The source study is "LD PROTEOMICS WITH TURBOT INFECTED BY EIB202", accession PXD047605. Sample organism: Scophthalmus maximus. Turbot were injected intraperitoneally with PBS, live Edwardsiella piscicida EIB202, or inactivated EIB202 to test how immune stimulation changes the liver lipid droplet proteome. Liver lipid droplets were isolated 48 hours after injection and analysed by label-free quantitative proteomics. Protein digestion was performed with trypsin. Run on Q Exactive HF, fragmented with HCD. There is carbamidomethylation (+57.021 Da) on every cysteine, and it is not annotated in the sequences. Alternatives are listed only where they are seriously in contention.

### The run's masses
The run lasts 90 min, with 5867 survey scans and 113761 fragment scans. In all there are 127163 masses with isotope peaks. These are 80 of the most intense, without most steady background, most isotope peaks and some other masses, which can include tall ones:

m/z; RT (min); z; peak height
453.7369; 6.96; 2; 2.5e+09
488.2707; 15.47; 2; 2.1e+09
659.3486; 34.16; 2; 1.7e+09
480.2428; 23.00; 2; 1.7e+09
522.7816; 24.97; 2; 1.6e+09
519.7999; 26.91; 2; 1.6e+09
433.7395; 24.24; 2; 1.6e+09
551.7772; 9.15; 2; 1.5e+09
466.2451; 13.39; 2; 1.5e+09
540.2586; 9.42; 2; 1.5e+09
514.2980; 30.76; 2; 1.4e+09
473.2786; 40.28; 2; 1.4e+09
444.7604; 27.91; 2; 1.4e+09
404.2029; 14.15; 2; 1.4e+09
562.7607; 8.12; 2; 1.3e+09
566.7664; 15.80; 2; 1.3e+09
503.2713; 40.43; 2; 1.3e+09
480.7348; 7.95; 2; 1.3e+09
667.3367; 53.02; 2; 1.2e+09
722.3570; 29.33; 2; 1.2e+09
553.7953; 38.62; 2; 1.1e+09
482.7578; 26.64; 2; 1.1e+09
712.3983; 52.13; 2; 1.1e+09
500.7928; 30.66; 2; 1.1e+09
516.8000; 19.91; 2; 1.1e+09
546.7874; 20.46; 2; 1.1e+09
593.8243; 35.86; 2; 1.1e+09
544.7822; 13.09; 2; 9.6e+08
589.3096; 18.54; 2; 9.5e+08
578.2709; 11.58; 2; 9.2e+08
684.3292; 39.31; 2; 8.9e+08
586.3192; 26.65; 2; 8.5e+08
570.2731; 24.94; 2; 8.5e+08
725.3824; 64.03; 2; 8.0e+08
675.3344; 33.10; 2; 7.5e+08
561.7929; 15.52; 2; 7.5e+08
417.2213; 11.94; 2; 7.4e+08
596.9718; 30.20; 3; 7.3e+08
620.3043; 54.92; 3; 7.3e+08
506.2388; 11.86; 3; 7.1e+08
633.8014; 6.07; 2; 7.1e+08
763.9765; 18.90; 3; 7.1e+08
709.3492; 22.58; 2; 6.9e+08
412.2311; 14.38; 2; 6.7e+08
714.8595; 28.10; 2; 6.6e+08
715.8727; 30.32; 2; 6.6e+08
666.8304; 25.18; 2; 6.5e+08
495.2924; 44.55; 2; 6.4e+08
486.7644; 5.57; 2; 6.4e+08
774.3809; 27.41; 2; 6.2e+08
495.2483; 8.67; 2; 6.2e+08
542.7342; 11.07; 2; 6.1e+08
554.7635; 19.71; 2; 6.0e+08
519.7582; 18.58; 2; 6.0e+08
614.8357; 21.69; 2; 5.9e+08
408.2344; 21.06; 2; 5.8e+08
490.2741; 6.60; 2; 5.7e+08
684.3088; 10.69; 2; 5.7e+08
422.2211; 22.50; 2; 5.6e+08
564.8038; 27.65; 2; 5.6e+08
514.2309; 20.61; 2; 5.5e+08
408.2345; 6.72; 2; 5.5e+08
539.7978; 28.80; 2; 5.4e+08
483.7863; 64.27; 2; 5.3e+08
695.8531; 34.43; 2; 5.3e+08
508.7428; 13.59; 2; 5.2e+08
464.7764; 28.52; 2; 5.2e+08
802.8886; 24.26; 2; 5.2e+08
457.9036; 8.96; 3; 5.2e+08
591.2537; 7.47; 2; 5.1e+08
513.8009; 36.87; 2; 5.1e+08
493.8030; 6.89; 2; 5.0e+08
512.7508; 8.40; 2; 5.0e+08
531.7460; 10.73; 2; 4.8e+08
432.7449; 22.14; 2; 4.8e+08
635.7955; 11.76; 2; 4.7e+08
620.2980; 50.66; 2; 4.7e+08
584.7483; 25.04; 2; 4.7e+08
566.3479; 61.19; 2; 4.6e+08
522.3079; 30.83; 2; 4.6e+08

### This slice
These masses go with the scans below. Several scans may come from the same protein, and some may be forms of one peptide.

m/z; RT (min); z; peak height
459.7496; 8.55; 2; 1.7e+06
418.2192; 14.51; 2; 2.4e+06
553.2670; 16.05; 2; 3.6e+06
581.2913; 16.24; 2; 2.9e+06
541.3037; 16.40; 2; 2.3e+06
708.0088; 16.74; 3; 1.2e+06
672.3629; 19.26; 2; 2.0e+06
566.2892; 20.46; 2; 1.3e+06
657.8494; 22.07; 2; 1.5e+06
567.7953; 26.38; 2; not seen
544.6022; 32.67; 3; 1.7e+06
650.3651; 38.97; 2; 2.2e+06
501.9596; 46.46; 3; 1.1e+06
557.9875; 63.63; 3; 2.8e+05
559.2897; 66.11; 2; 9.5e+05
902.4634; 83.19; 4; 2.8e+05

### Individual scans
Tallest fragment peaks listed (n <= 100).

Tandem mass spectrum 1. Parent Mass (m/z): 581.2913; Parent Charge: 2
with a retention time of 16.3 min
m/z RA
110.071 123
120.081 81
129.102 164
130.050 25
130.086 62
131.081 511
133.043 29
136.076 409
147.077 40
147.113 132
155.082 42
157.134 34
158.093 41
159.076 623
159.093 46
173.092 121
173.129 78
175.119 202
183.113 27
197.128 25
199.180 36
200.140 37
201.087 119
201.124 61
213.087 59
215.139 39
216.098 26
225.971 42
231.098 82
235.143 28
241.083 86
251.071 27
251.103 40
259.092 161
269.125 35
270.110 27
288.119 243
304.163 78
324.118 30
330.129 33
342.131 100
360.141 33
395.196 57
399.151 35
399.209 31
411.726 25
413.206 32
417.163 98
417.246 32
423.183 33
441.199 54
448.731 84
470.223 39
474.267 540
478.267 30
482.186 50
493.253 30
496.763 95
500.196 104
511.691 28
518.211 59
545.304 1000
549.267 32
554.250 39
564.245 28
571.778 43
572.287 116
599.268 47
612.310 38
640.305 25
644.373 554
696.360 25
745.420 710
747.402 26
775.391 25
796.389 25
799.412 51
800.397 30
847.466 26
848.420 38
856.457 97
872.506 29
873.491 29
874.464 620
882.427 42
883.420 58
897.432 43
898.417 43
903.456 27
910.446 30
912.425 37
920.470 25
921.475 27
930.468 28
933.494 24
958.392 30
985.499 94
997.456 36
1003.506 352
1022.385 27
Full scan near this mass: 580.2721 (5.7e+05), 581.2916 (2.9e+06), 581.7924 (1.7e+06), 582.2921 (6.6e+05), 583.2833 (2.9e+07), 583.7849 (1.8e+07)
Assigned peaks: a2 (131.081), y1-NH3 (158.093), b2 (159.076), internal-AE-CO (173.092), internal-TV-CO (173.129), y1 (175.119), internal-TV-H2O (183.113), internal-AE (201.087), internal-TV (201.124), internal-ET-H2O (213.087), internal-ET (231.098), internal-EE-H2O (241.083), internal-EE (259.092), b3-H2O (270.110), b3 (288.119), y2 (304.163), internal-AEE (330.129), internal-EET-H2O (342.131), internal-EET (360.141), b4-H2O (399.151), b4 (417.163), y3 (417.246), y4 (474.267), y9-H2O++ (493.253), b5-H2O (500.196), b5 (518.211), y5 (545.304), precursor-H2O++ (572.287), b6-H2O (599.268), y6 (644.373), y7 (745.420), y8-H2O (856.457), y8 (874.464), y9-H2O (985.499), y9 (1003.506)
Peptide matches:
#1 SAEETVAGLER - high

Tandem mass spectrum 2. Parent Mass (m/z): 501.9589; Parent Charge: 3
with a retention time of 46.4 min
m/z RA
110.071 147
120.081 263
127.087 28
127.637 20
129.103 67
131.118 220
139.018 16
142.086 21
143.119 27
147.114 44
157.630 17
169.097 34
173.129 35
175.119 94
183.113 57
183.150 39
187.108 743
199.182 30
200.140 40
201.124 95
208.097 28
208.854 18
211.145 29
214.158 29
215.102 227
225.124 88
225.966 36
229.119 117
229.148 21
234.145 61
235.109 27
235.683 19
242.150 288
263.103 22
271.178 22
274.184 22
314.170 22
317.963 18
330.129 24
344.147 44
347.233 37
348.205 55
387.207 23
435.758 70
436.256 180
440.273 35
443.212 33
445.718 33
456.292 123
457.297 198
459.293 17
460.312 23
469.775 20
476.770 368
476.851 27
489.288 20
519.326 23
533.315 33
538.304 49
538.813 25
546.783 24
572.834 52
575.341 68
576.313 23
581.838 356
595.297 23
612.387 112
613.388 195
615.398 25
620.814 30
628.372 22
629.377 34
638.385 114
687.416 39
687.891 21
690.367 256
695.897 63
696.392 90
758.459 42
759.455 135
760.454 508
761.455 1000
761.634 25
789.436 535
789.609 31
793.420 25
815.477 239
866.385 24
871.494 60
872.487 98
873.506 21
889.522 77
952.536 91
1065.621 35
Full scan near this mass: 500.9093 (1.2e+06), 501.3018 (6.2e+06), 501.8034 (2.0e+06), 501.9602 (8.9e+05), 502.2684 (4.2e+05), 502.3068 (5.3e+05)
Assigned peaks: immonium H (110.071), y1 (175.119), a2 (201.124), b2 (229.119), y2 (274.184), internal-PLH (348.205), y9++ (476.770), y10++ (533.315), y11-H2O++ (572.834), y11++ (581.838), y12-H2O++ (629.377), y12++ (638.385), y6 (687.416), y13++ (695.897), y13++ iso1 (696.392), y7 (758.459), y8 (815.477), y9 (952.536), y10 (1065.621)
Peptide matches:
#1 LDIPLHGASVNIVR - high
Probably mixed in: DVVDDLLSK (2+, m/z 502.27): y1 (147.114), b2 (215.102), y2 (234.145), b3 (314.170), y3 (347.233), y4 (460.312), y5 (575.341), y6 (690.367), y7 (789.436)

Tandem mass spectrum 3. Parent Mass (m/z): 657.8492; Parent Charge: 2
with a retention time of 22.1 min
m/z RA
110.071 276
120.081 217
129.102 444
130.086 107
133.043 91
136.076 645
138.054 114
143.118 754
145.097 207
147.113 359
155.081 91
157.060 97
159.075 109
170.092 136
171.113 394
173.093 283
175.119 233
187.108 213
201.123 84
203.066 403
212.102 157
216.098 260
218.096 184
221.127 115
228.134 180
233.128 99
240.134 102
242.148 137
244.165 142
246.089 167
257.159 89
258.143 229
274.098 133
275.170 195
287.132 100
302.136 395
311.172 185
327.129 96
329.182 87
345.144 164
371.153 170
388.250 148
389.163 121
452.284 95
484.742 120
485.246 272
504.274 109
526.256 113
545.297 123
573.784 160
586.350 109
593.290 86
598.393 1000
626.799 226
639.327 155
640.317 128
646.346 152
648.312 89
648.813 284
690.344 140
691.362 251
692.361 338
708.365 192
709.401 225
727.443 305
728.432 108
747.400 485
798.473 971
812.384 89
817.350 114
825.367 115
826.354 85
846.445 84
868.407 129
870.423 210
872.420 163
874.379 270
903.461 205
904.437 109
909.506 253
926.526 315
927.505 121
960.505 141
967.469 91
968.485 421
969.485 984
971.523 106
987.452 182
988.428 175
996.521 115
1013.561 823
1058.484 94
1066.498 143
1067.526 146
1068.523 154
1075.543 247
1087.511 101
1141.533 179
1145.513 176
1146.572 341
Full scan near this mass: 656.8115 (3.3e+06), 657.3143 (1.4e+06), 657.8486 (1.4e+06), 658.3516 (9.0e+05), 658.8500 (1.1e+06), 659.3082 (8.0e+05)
Assigned peaks: y1-H2O (129.102), y1-NH3 (130.086), y1 (147.113), b2 (203.066), y2-H2O (257.159), y2-NH3 (258.143), y2 (275.170), b3 (302.136), b4-H2O (371.153), y3 (388.250), b4 (389.163), internal-PLLQ (452.284), y5 (598.393), y6 (727.443), y7 (798.473), y8-NH3 (909.506), y8 (926.526), y9-NH3 (996.521), y9 (1013.561)
Peptide matches:
#1 SDVSQAEPLLQK - high

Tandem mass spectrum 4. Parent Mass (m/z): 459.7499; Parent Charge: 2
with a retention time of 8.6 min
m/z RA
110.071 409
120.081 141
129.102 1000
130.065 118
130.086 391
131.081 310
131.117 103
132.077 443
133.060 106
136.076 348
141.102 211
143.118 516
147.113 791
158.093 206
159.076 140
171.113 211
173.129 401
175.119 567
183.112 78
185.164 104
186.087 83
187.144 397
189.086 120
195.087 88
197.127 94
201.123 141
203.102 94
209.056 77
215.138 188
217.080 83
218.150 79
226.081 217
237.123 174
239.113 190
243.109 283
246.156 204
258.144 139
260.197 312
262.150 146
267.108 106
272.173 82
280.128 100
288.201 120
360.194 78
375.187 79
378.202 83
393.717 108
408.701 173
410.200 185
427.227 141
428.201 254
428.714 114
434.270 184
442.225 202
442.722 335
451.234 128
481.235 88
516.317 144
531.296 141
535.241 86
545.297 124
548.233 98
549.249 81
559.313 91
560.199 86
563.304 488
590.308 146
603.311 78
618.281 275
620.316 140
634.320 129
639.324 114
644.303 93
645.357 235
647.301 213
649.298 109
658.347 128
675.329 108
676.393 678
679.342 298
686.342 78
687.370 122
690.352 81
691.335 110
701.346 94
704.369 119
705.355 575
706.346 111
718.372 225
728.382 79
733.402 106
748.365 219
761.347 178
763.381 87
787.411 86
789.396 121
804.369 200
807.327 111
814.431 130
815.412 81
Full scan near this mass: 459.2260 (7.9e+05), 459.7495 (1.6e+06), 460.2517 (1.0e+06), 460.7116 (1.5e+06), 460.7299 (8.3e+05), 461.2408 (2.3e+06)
Assigned peaks: y1-H2O (129.102), y1-NH3 (130.086), y1 (147.113), b2-NH3 (226.081), b2 (243.109), y2 (260.197), y7-H2O++ (393.717), precursor-NH3++ (451.234), y5-H2O (545.297), y5 (563.304), y6 (676.393)
Peptide matches:
#1 NQLESSIK - medium

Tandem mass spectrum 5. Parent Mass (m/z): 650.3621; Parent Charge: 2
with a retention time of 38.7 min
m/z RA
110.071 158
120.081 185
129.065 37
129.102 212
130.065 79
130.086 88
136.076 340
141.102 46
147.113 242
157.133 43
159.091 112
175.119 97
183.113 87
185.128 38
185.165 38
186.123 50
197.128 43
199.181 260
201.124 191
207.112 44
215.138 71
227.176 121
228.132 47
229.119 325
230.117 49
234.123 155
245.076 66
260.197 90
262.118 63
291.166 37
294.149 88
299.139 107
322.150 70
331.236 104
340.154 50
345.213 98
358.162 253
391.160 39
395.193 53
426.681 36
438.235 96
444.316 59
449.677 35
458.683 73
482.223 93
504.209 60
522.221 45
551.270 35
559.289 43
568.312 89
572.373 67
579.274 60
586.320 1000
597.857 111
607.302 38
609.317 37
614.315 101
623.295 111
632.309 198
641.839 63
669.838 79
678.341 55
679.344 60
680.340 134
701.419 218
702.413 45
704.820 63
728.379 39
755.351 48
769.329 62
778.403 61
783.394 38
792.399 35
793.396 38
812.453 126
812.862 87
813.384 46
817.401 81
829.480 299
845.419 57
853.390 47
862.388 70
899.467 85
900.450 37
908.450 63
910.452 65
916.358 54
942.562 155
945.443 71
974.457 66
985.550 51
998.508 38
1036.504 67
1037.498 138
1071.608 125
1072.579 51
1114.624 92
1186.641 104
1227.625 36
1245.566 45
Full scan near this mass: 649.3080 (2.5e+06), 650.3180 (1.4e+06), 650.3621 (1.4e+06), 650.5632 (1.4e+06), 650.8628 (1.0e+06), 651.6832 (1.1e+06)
Assigned peaks: y1-H2O (129.102), y1-NH3 (130.086), y1 (147.113), a2 (201.124), b2 (229.119), y2 (260.197), y3 (331.236), b3-H2O (340.154), b3 (358.162), y4 (444.316), y5 (572.373), y6 (701.419), y7-NH3 (812.453), y7 (829.480), y8 (942.562), y9 (1071.608), y10 (1186.641)
Peptide matches:
#1 LDELQEQLALK - high
Probably mixed in: IIVDTYGGWGAHGGGAFSGK (3+, m/z 650.66): b2 (227.176), y3 (291.166), y4 (438.235), y8 (680.340), y9 (817.401)

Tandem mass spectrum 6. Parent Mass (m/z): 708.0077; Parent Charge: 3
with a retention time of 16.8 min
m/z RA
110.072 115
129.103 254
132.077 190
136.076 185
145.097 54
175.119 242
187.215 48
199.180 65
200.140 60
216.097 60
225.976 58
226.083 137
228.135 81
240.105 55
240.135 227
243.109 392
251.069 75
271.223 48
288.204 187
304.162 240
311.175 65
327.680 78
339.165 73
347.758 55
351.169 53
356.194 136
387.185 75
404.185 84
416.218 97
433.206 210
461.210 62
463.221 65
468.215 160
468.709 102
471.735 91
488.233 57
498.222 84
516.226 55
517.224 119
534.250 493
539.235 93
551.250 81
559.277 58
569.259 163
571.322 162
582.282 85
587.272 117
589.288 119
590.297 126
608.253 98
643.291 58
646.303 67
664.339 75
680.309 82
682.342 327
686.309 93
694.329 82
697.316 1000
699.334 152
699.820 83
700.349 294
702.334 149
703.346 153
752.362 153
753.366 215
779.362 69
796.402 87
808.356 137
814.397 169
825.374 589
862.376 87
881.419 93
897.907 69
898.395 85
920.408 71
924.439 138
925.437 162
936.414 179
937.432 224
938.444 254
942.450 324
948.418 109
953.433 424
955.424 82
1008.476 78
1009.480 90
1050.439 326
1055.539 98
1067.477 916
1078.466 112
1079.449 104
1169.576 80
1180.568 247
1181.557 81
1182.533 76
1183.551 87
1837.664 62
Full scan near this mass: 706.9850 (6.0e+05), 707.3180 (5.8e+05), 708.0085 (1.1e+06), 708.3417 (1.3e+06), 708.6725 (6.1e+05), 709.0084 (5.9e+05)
Assigned peaks: immonium Y (136.076), y1 (175.119), internal-IN-CO (200.140), internal-IN (228.135), b2-H2O (240.135), internal-NQ (243.109), y2 (304.162), internal-INQ (356.194), b3 (387.185), y6-H2O++ (404.185), y3 (433.206), b8-NH3++ (463.221), y7-H2O++ (468.215), y7-NH3++ (468.709), b8++ (471.735), a4 (488.233), b4-H2O (498.222), b4 (516.226), y4-NH3 (517.224), y4 (534.250), b5-H2O (569.259), b5 (587.272), y10-NH3++ (646.303), b6-H2O (682.342), y5 (697.316), b6 (700.349), precursor-NH3+++ (702.334), y6-NH3 (808.356), b7 (814.397), y6 (825.374), b8-H2O (924.439), b8-NH3 (925.437), y7-NH3 (936.414), b8 (942.450), y7 (953.433), y8-NH3 (1050.439), b9 (1055.539), y8 (1067.477), b10 (1169.576), y9 (1180.568)
Peptide matches:
#1 EKEEAINQLNQQYTEER - high
Probably mixed in: QKYEEMQSSAGQYGEDLR (3+, m/z 706.99): y2 (288.204), y6 (752.362), y8 (937.432), y9 (1008.476), y11 (1182.533)

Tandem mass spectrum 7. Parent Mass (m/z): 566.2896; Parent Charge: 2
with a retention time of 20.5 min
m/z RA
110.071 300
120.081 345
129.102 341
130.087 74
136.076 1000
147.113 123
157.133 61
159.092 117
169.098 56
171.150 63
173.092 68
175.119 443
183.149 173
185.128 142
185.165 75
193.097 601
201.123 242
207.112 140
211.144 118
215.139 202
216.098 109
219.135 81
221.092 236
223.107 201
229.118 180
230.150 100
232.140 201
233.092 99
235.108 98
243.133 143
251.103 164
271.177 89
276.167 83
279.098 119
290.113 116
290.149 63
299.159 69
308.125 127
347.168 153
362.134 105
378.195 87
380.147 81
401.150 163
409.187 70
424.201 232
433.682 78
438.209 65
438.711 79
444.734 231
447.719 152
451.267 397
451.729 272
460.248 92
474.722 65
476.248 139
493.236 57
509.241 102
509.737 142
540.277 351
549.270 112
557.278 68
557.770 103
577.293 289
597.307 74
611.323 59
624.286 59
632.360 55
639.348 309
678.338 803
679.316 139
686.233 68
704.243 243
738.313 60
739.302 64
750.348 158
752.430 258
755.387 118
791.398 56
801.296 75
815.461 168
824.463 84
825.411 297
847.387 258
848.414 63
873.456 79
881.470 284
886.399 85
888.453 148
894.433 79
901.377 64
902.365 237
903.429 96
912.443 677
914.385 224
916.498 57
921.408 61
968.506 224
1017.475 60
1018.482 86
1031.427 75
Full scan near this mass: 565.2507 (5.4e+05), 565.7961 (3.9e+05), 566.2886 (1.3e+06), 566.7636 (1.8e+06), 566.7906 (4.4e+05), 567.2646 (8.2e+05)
Assigned peaks: immonium Y (136.076), y1 (175.119), a2 (223.107), b2-H2O (233.092), b2 (251.103), b3-H2O (362.134), b3 (380.147), y8-NH3++ (476.248), b4 (493.236), y4 (540.277), precursor-H2O++ (557.278), precursor-NH3++ (557.770), y5 (639.348), y6 (752.430), y7 (881.470), y8 (968.506)
Peptide matches:
#1 YSELVTTYR - fairly high
Probably mixed in: GYSFTTTAER (2+, m/z 566.77): b2 (221.092), b3 (308.125), y5 (577.293), y6 (678.338), y7 (825.411), y8 (912.443)

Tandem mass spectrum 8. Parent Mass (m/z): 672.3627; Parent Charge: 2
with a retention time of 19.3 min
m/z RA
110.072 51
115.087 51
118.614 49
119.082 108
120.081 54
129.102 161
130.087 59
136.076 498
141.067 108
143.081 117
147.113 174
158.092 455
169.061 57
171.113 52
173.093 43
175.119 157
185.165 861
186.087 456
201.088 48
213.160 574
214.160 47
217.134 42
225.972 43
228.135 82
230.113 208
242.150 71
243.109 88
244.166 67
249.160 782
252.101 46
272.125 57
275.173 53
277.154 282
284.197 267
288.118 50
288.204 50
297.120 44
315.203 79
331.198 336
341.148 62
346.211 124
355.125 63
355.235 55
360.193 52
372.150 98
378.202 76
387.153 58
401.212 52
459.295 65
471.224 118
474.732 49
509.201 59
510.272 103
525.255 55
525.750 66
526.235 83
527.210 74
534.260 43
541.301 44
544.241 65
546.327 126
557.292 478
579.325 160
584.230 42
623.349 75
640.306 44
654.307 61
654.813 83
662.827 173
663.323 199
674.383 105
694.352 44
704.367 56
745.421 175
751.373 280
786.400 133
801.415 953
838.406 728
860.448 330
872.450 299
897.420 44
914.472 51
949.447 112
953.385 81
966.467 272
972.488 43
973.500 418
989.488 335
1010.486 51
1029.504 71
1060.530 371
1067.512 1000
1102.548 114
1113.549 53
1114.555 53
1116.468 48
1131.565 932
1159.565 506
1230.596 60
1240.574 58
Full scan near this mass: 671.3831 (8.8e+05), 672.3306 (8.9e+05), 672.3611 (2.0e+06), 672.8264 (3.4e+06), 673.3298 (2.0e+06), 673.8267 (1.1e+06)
Assigned peaks: y1-H2O (129.102), y1-NH3 (130.087), y1 (147.113), a2 (185.165), b2 (213.160), internal-VAA (242.150), internal-AAE (272.125), y2 (275.173), b3 (284.197), y3 (346.211), b4 (355.235), internal-AAED (387.153), y4 (459.295), y5 (546.327), y6 (674.383), y7 (745.421), y8 (860.448), y9 (989.488), y10 (1060.530), y11-H2O (1113.549), y11-H2O iso1 (1114.555), y11 (1131.565)
Peptide matches:
#1 LVAAEDAQSLAQK - high
Probably mixed in: NAGETAPFPEPSK (2+, m/z 672.83): b2 (186.087), b3 (243.109), y3 (331.198), b4 (372.150), y5 (557.292), y7 (801.415), y8 (872.450), y9 (973.500), y10 (1102.548), y11 (1159.565), y12 (1230.596)

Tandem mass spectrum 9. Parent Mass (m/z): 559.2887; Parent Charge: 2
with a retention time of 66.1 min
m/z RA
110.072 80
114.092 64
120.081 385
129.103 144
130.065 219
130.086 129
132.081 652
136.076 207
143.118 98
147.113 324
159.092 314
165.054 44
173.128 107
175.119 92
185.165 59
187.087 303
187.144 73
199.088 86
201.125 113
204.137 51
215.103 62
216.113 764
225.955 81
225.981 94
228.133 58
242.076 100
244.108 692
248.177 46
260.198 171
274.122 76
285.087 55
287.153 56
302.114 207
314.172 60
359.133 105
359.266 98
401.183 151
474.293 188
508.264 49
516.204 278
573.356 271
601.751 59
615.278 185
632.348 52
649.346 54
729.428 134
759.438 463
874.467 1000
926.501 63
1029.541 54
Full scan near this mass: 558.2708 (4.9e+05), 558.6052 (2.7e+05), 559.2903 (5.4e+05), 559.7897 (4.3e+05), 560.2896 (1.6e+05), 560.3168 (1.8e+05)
Assigned peaks: y1-H2O (129.103), y1-NH3 (130.086), y1 (147.113), immonium W (159.092), internal-VD (215.103), a2 (216.113), b2 (244.108), y2 (260.198), internal-WD (302.114), internal-VDV (314.172), b3 (359.133), y3 (359.266), internal-DWV (401.183), y4 (474.293), y5 (573.356), y6 (759.438), y7 (874.467)
Peptide matches:
#1 GWDWVDVIK - high

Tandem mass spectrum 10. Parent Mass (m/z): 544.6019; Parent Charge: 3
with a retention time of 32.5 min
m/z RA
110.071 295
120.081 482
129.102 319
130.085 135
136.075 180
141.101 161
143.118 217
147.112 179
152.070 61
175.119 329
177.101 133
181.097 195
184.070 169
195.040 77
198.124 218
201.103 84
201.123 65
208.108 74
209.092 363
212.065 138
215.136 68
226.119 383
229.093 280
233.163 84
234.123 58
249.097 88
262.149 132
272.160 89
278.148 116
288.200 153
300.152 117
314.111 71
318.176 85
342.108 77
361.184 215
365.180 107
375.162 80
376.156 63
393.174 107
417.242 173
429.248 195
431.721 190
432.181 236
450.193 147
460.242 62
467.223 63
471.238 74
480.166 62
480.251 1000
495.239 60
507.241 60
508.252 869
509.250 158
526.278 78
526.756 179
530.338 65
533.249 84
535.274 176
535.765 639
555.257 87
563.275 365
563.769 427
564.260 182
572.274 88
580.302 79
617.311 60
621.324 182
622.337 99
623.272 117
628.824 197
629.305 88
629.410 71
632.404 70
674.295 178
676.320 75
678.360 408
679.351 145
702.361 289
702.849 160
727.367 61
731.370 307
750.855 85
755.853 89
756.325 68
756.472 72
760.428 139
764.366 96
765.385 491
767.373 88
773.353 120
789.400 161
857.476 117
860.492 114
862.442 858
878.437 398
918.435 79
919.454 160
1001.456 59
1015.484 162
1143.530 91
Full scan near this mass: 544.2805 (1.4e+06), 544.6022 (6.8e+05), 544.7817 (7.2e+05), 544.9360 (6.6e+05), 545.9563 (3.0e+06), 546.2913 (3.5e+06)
Assigned peaks: immonium H (110.071), immonium F (120.081), y1 (175.119), b2-NH3 (212.065), b2 (229.093), y2 (288.200), b3 (376.156), y3 (417.242), b4-H2O (471.238), y8++ (508.252), internal-FIQH (526.278), y9-H2O++ (563.275), y9-NH3++ (563.769), y9++ (572.274), b5 (617.311), y10++ (628.824), y11++ (702.361), y6 (731.370), y12-NH3++ (750.855), y7 (878.437), y8 (1015.484)
Peptide matches:
#1 NNFIQHFGEQELR - high

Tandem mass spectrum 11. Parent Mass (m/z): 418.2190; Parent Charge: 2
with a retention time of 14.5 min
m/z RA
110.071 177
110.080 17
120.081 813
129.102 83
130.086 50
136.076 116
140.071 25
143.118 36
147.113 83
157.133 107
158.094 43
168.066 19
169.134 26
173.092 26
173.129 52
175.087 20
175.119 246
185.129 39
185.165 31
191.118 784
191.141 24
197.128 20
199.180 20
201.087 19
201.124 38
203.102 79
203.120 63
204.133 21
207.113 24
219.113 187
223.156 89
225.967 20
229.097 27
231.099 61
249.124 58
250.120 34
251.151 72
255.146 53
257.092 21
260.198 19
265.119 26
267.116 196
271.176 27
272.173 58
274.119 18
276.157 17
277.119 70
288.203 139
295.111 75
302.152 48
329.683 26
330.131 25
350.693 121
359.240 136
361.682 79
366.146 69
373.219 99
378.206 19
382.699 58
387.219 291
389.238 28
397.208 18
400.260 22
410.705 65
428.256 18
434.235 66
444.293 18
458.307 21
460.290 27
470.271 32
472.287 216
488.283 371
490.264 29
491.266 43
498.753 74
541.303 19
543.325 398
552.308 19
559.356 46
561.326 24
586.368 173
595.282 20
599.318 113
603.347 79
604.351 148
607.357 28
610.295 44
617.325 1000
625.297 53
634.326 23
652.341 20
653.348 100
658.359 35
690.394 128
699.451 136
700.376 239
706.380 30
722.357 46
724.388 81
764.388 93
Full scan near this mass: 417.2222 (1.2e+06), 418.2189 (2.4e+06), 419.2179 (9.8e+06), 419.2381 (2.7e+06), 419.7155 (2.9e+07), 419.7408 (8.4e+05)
Assigned peaks: immonium F (120.081), internal-AI-CO (157.133), y1-NH3 (158.094), internal-EA-CO (173.092), y1 (175.119), internal-AI (185.129), a2 (191.118), internal-EA (201.087), b2 (219.113), internal-FE-CO (249.124), y2-NH3 (271.176), internal-FE (277.119), y2 (288.203), internal-EEA (330.131), y3 (359.240), y6++ (382.699), y4-H2O (470.271), y4 (488.283), y5-H2O (599.318), y5 (617.325), y6 (764.388)
Peptide matches:
#1 AFEEAIR - high
Probably mixed in: M(+15.99)FAVTPR (2+, m/z 419.22): y2 (272.173), b2 (295.111), b3 (366.146), y3 (373.219), y4 (472.287), y5 (543.325), y6 (690.394)

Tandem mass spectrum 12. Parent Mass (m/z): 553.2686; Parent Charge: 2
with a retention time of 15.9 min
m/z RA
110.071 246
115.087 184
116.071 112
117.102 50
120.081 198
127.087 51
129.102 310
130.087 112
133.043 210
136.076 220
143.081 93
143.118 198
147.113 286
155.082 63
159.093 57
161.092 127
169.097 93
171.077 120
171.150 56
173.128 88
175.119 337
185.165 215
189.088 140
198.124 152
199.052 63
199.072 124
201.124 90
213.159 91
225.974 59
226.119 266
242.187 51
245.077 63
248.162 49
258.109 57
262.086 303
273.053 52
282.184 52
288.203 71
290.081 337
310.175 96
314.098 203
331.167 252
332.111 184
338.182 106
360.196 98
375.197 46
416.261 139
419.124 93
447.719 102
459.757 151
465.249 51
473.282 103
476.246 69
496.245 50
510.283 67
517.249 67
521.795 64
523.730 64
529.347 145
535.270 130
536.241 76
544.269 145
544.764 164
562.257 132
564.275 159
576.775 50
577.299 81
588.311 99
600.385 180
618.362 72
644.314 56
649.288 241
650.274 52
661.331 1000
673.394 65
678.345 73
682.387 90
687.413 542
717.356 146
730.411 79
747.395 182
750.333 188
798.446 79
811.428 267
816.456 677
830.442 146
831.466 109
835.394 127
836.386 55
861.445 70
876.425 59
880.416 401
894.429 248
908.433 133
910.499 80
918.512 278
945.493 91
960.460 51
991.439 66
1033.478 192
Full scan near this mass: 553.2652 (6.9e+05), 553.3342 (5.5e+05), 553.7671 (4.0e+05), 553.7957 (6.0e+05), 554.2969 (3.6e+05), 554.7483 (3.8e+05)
Assigned peaks: a1 (133.043), y1 (175.119), a2 (262.086), y2 (288.203), b2 (290.081), y3 (416.261), b3 (419.124), y4 (529.347), precursor-H2O++ (544.269), y5 (600.385), y6 (687.413), y7-H2O (798.446), y7 (816.456), y8 (945.493)
Peptide matches:
#1 CEESAIQLR - high
Probably mixed in: EDSLPPEYR (2+, m/z 553.26): b2 (245.077), b3 (332.111), y2 (338.182), y4 (564.275), y5 (661.331), y7 (861.445)

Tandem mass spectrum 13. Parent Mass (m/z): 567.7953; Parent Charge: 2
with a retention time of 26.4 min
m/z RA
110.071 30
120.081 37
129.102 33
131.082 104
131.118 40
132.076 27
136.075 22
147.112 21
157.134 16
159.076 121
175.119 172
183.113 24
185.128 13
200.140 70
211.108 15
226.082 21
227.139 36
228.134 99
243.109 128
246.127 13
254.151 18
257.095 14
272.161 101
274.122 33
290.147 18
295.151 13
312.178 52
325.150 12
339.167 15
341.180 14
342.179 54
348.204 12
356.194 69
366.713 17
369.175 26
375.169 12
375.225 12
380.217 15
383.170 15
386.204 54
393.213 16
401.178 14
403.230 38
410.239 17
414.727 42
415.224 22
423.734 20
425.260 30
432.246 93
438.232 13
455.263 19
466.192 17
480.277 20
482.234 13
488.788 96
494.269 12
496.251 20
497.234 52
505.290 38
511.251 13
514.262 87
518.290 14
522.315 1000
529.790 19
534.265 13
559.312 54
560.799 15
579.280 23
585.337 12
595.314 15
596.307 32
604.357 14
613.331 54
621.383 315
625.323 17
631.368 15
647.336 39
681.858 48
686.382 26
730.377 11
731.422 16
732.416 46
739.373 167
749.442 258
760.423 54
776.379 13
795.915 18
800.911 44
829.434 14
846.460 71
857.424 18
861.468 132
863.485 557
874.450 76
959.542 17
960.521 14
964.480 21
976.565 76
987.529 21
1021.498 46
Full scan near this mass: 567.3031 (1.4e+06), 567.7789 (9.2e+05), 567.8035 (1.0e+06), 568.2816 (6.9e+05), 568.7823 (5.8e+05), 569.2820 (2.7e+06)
Assigned peaks: y1 (175.119), a2 (246.127), b2 (274.122), b3 (375.169), y8++ (511.251), y4 (518.290), y5 (647.336), y6 (760.423), y7 (861.468), y8 (1021.498)
Peptide matches:
#1 ICTLEETLR - fairly high

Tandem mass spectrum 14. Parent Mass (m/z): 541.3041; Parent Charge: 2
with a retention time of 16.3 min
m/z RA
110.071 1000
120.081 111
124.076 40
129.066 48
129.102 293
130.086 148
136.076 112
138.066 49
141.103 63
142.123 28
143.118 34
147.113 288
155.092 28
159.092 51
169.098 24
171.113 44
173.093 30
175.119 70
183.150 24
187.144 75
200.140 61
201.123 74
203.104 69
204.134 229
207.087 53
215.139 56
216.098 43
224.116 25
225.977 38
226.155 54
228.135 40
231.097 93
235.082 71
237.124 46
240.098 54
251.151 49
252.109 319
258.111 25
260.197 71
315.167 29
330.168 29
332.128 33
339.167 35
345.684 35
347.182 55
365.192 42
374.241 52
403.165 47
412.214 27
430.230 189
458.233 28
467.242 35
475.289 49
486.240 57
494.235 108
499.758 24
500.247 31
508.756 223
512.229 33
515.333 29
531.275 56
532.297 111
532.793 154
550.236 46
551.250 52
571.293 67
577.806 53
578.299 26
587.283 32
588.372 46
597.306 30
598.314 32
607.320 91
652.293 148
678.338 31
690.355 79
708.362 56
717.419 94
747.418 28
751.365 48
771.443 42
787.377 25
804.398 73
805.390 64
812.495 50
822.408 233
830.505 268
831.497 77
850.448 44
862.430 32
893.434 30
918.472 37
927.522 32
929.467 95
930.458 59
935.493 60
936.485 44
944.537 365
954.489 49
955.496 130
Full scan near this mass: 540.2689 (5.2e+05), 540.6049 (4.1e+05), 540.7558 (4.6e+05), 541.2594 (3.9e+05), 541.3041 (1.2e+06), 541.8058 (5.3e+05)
Assigned peaks: immonium H (110.071), y1-H2O (129.102), y1-NH3 (130.086), y1 (147.113), internal-LT-CO (187.144), internal-NL-CO (200.140), internal-LT (215.139), internal-TN (216.098), a2 (224.116), internal-NL (228.135), b2-NH3 (235.082), b2 (252.109), y2 (260.197), b6-H2O++ (345.684), b3-H2O (347.182), b3 (365.192), y3 (374.241), y4 (475.289), b4 (494.235), precursor-H2O++ (532.297), precursor-NH3++ (532.793), y5 (588.372), b5 (607.320), b6-H2O (690.355), b6 (708.362), y6 (717.419), b7-H2O (804.398), b7-NH3 (805.390), y7-H2O (812.495), b7 (822.408), y7 (830.505), b8-NH3 (918.472), y8-NH3 (927.522), b8 (935.493), y8 (944.537)
Peptide matches:
#1 HNLELTNIK - high

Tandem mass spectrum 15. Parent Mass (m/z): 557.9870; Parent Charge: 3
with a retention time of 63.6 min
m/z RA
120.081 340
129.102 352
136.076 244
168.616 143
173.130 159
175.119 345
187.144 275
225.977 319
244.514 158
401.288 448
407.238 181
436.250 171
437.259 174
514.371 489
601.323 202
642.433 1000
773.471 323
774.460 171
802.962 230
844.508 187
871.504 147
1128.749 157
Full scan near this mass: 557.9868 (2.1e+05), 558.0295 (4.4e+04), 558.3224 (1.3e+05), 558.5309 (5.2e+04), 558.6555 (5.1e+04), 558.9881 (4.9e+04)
Assigned peaks: y1 (175.119), a2 (187.144), y3 (401.288), y4 (514.371), b5 (601.323), y5 (642.433), y6 (773.471), y7 (844.508)
Peptide matches:
#1 TLKEELNAMQILLR - high

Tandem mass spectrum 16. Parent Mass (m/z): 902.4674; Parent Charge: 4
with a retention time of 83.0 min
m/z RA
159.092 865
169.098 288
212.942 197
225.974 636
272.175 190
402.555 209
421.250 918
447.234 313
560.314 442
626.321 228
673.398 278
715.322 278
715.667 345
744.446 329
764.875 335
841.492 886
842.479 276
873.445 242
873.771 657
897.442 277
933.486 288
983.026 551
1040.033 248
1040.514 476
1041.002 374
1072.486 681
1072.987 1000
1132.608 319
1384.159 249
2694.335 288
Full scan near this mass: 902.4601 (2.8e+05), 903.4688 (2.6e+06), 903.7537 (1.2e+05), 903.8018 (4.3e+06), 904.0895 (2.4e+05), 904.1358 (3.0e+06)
Assigned peaks: immonium W (159.092), internal-PA (169.098), y9++ (421.250), y6 (560.314), y7 (673.398), y8 (744.446), b12++ (764.875), y9 (841.492), b23+++ (873.445), y19++ (933.486), y20++ (983.026), y22++ (1132.608)
Peptide matches:
#1 ENLFHSVLECLWLVGSSHHTSIAFPAIGTGGLR isolated at M+1 - fairly high

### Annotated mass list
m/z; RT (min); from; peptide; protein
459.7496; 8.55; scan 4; NQLESSIK (uncertain); Putative golgin subfamily A member 4 isoform 3 (A0A2U9CEN9), if the peptide is right
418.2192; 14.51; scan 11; AFEEAIR; Putative poly isoform 2 (A0A2U9C8M1)
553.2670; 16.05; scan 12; CEESAIQLR; Putative golgin subfamily A member 4 isoform 3 (A0A2U9CEN9)
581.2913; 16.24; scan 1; SAEETVAGLER; Putative golgin subfamily A member 4 isoform 3 (A0A2U9CEN9)
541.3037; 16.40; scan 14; HNLELTNIK; Putative golgin subfamily A member 4 isoform 3 (A0A2U9CEN9)
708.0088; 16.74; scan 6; EKEEAINQLNQQYTEER; Putative golgin subfamily A member 4 isoform 3 (A0A2U9CEN9)
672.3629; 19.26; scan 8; LVAAEDAQSLAQK; Putative golgin subfamily A member 4 isoform 3 (A0A2U9CEN9)
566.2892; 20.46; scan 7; YSELVTTYR; Putative golgin subfamily A member 4 isoform 3 (A0A2U9CEN9)
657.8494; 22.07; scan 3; SDVSQAEPLLQK; Putative poly isoform 2 (A0A2U9C8M1)
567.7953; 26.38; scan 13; ICTLEETLR; Putative golgin subfamily A member 4 isoform 3 (A0A2U9CEN9)
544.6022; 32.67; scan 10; NNFIQHFGEQELR; Putative poly isoform 2 (A0A2U9C8M1)
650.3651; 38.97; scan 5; LDELQEQLALK; Putative golgin subfamily A member 4 isoform 3 (A0A2U9CEN9)
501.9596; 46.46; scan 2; LDIPLHGASVNIVR; Putative poly isoform 2 (A0A2U9C8M1)
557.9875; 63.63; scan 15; TLKEELNAMQILLR; Putative golgin subfamily A member 4 isoform 3 (A0A2U9CEN9)
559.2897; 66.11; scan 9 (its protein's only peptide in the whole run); GWDWVDVIK; RWD domain-containing protein (A0A6A4TE92) (rests on one peptide)
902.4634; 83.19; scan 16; ENLFHSVLECLWLVGSSHHTSIAFPAIGTGGLR isolated at M+1; Putative poly isoform 2 (A0A2U9C8M1)

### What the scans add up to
- Scans 1, 5, 6, 7, 8, 12, 13, 14 and 15: 9 peptides of Putative golgin subfamily A member 4 isoform 3 (SMAX5B_016820, A0A2U9CEN9). These scans cover residues 363-371, 685-695, 867-879, 892-900, 913-926, 1327-1335, 1406-1414, 1503-1519 and 1628-1638 of its 2159 residues. Scan 4 may belong here too.
- Scans 2, 3, 10, 11 and 16: 5 peptides of Putative poly isoform 2 (SMAX5B_018166, A0A2U9C8M1). These scans cover residues 5-18, 161-172, 359-391, 432-438 and 501-513 of its 754 residues.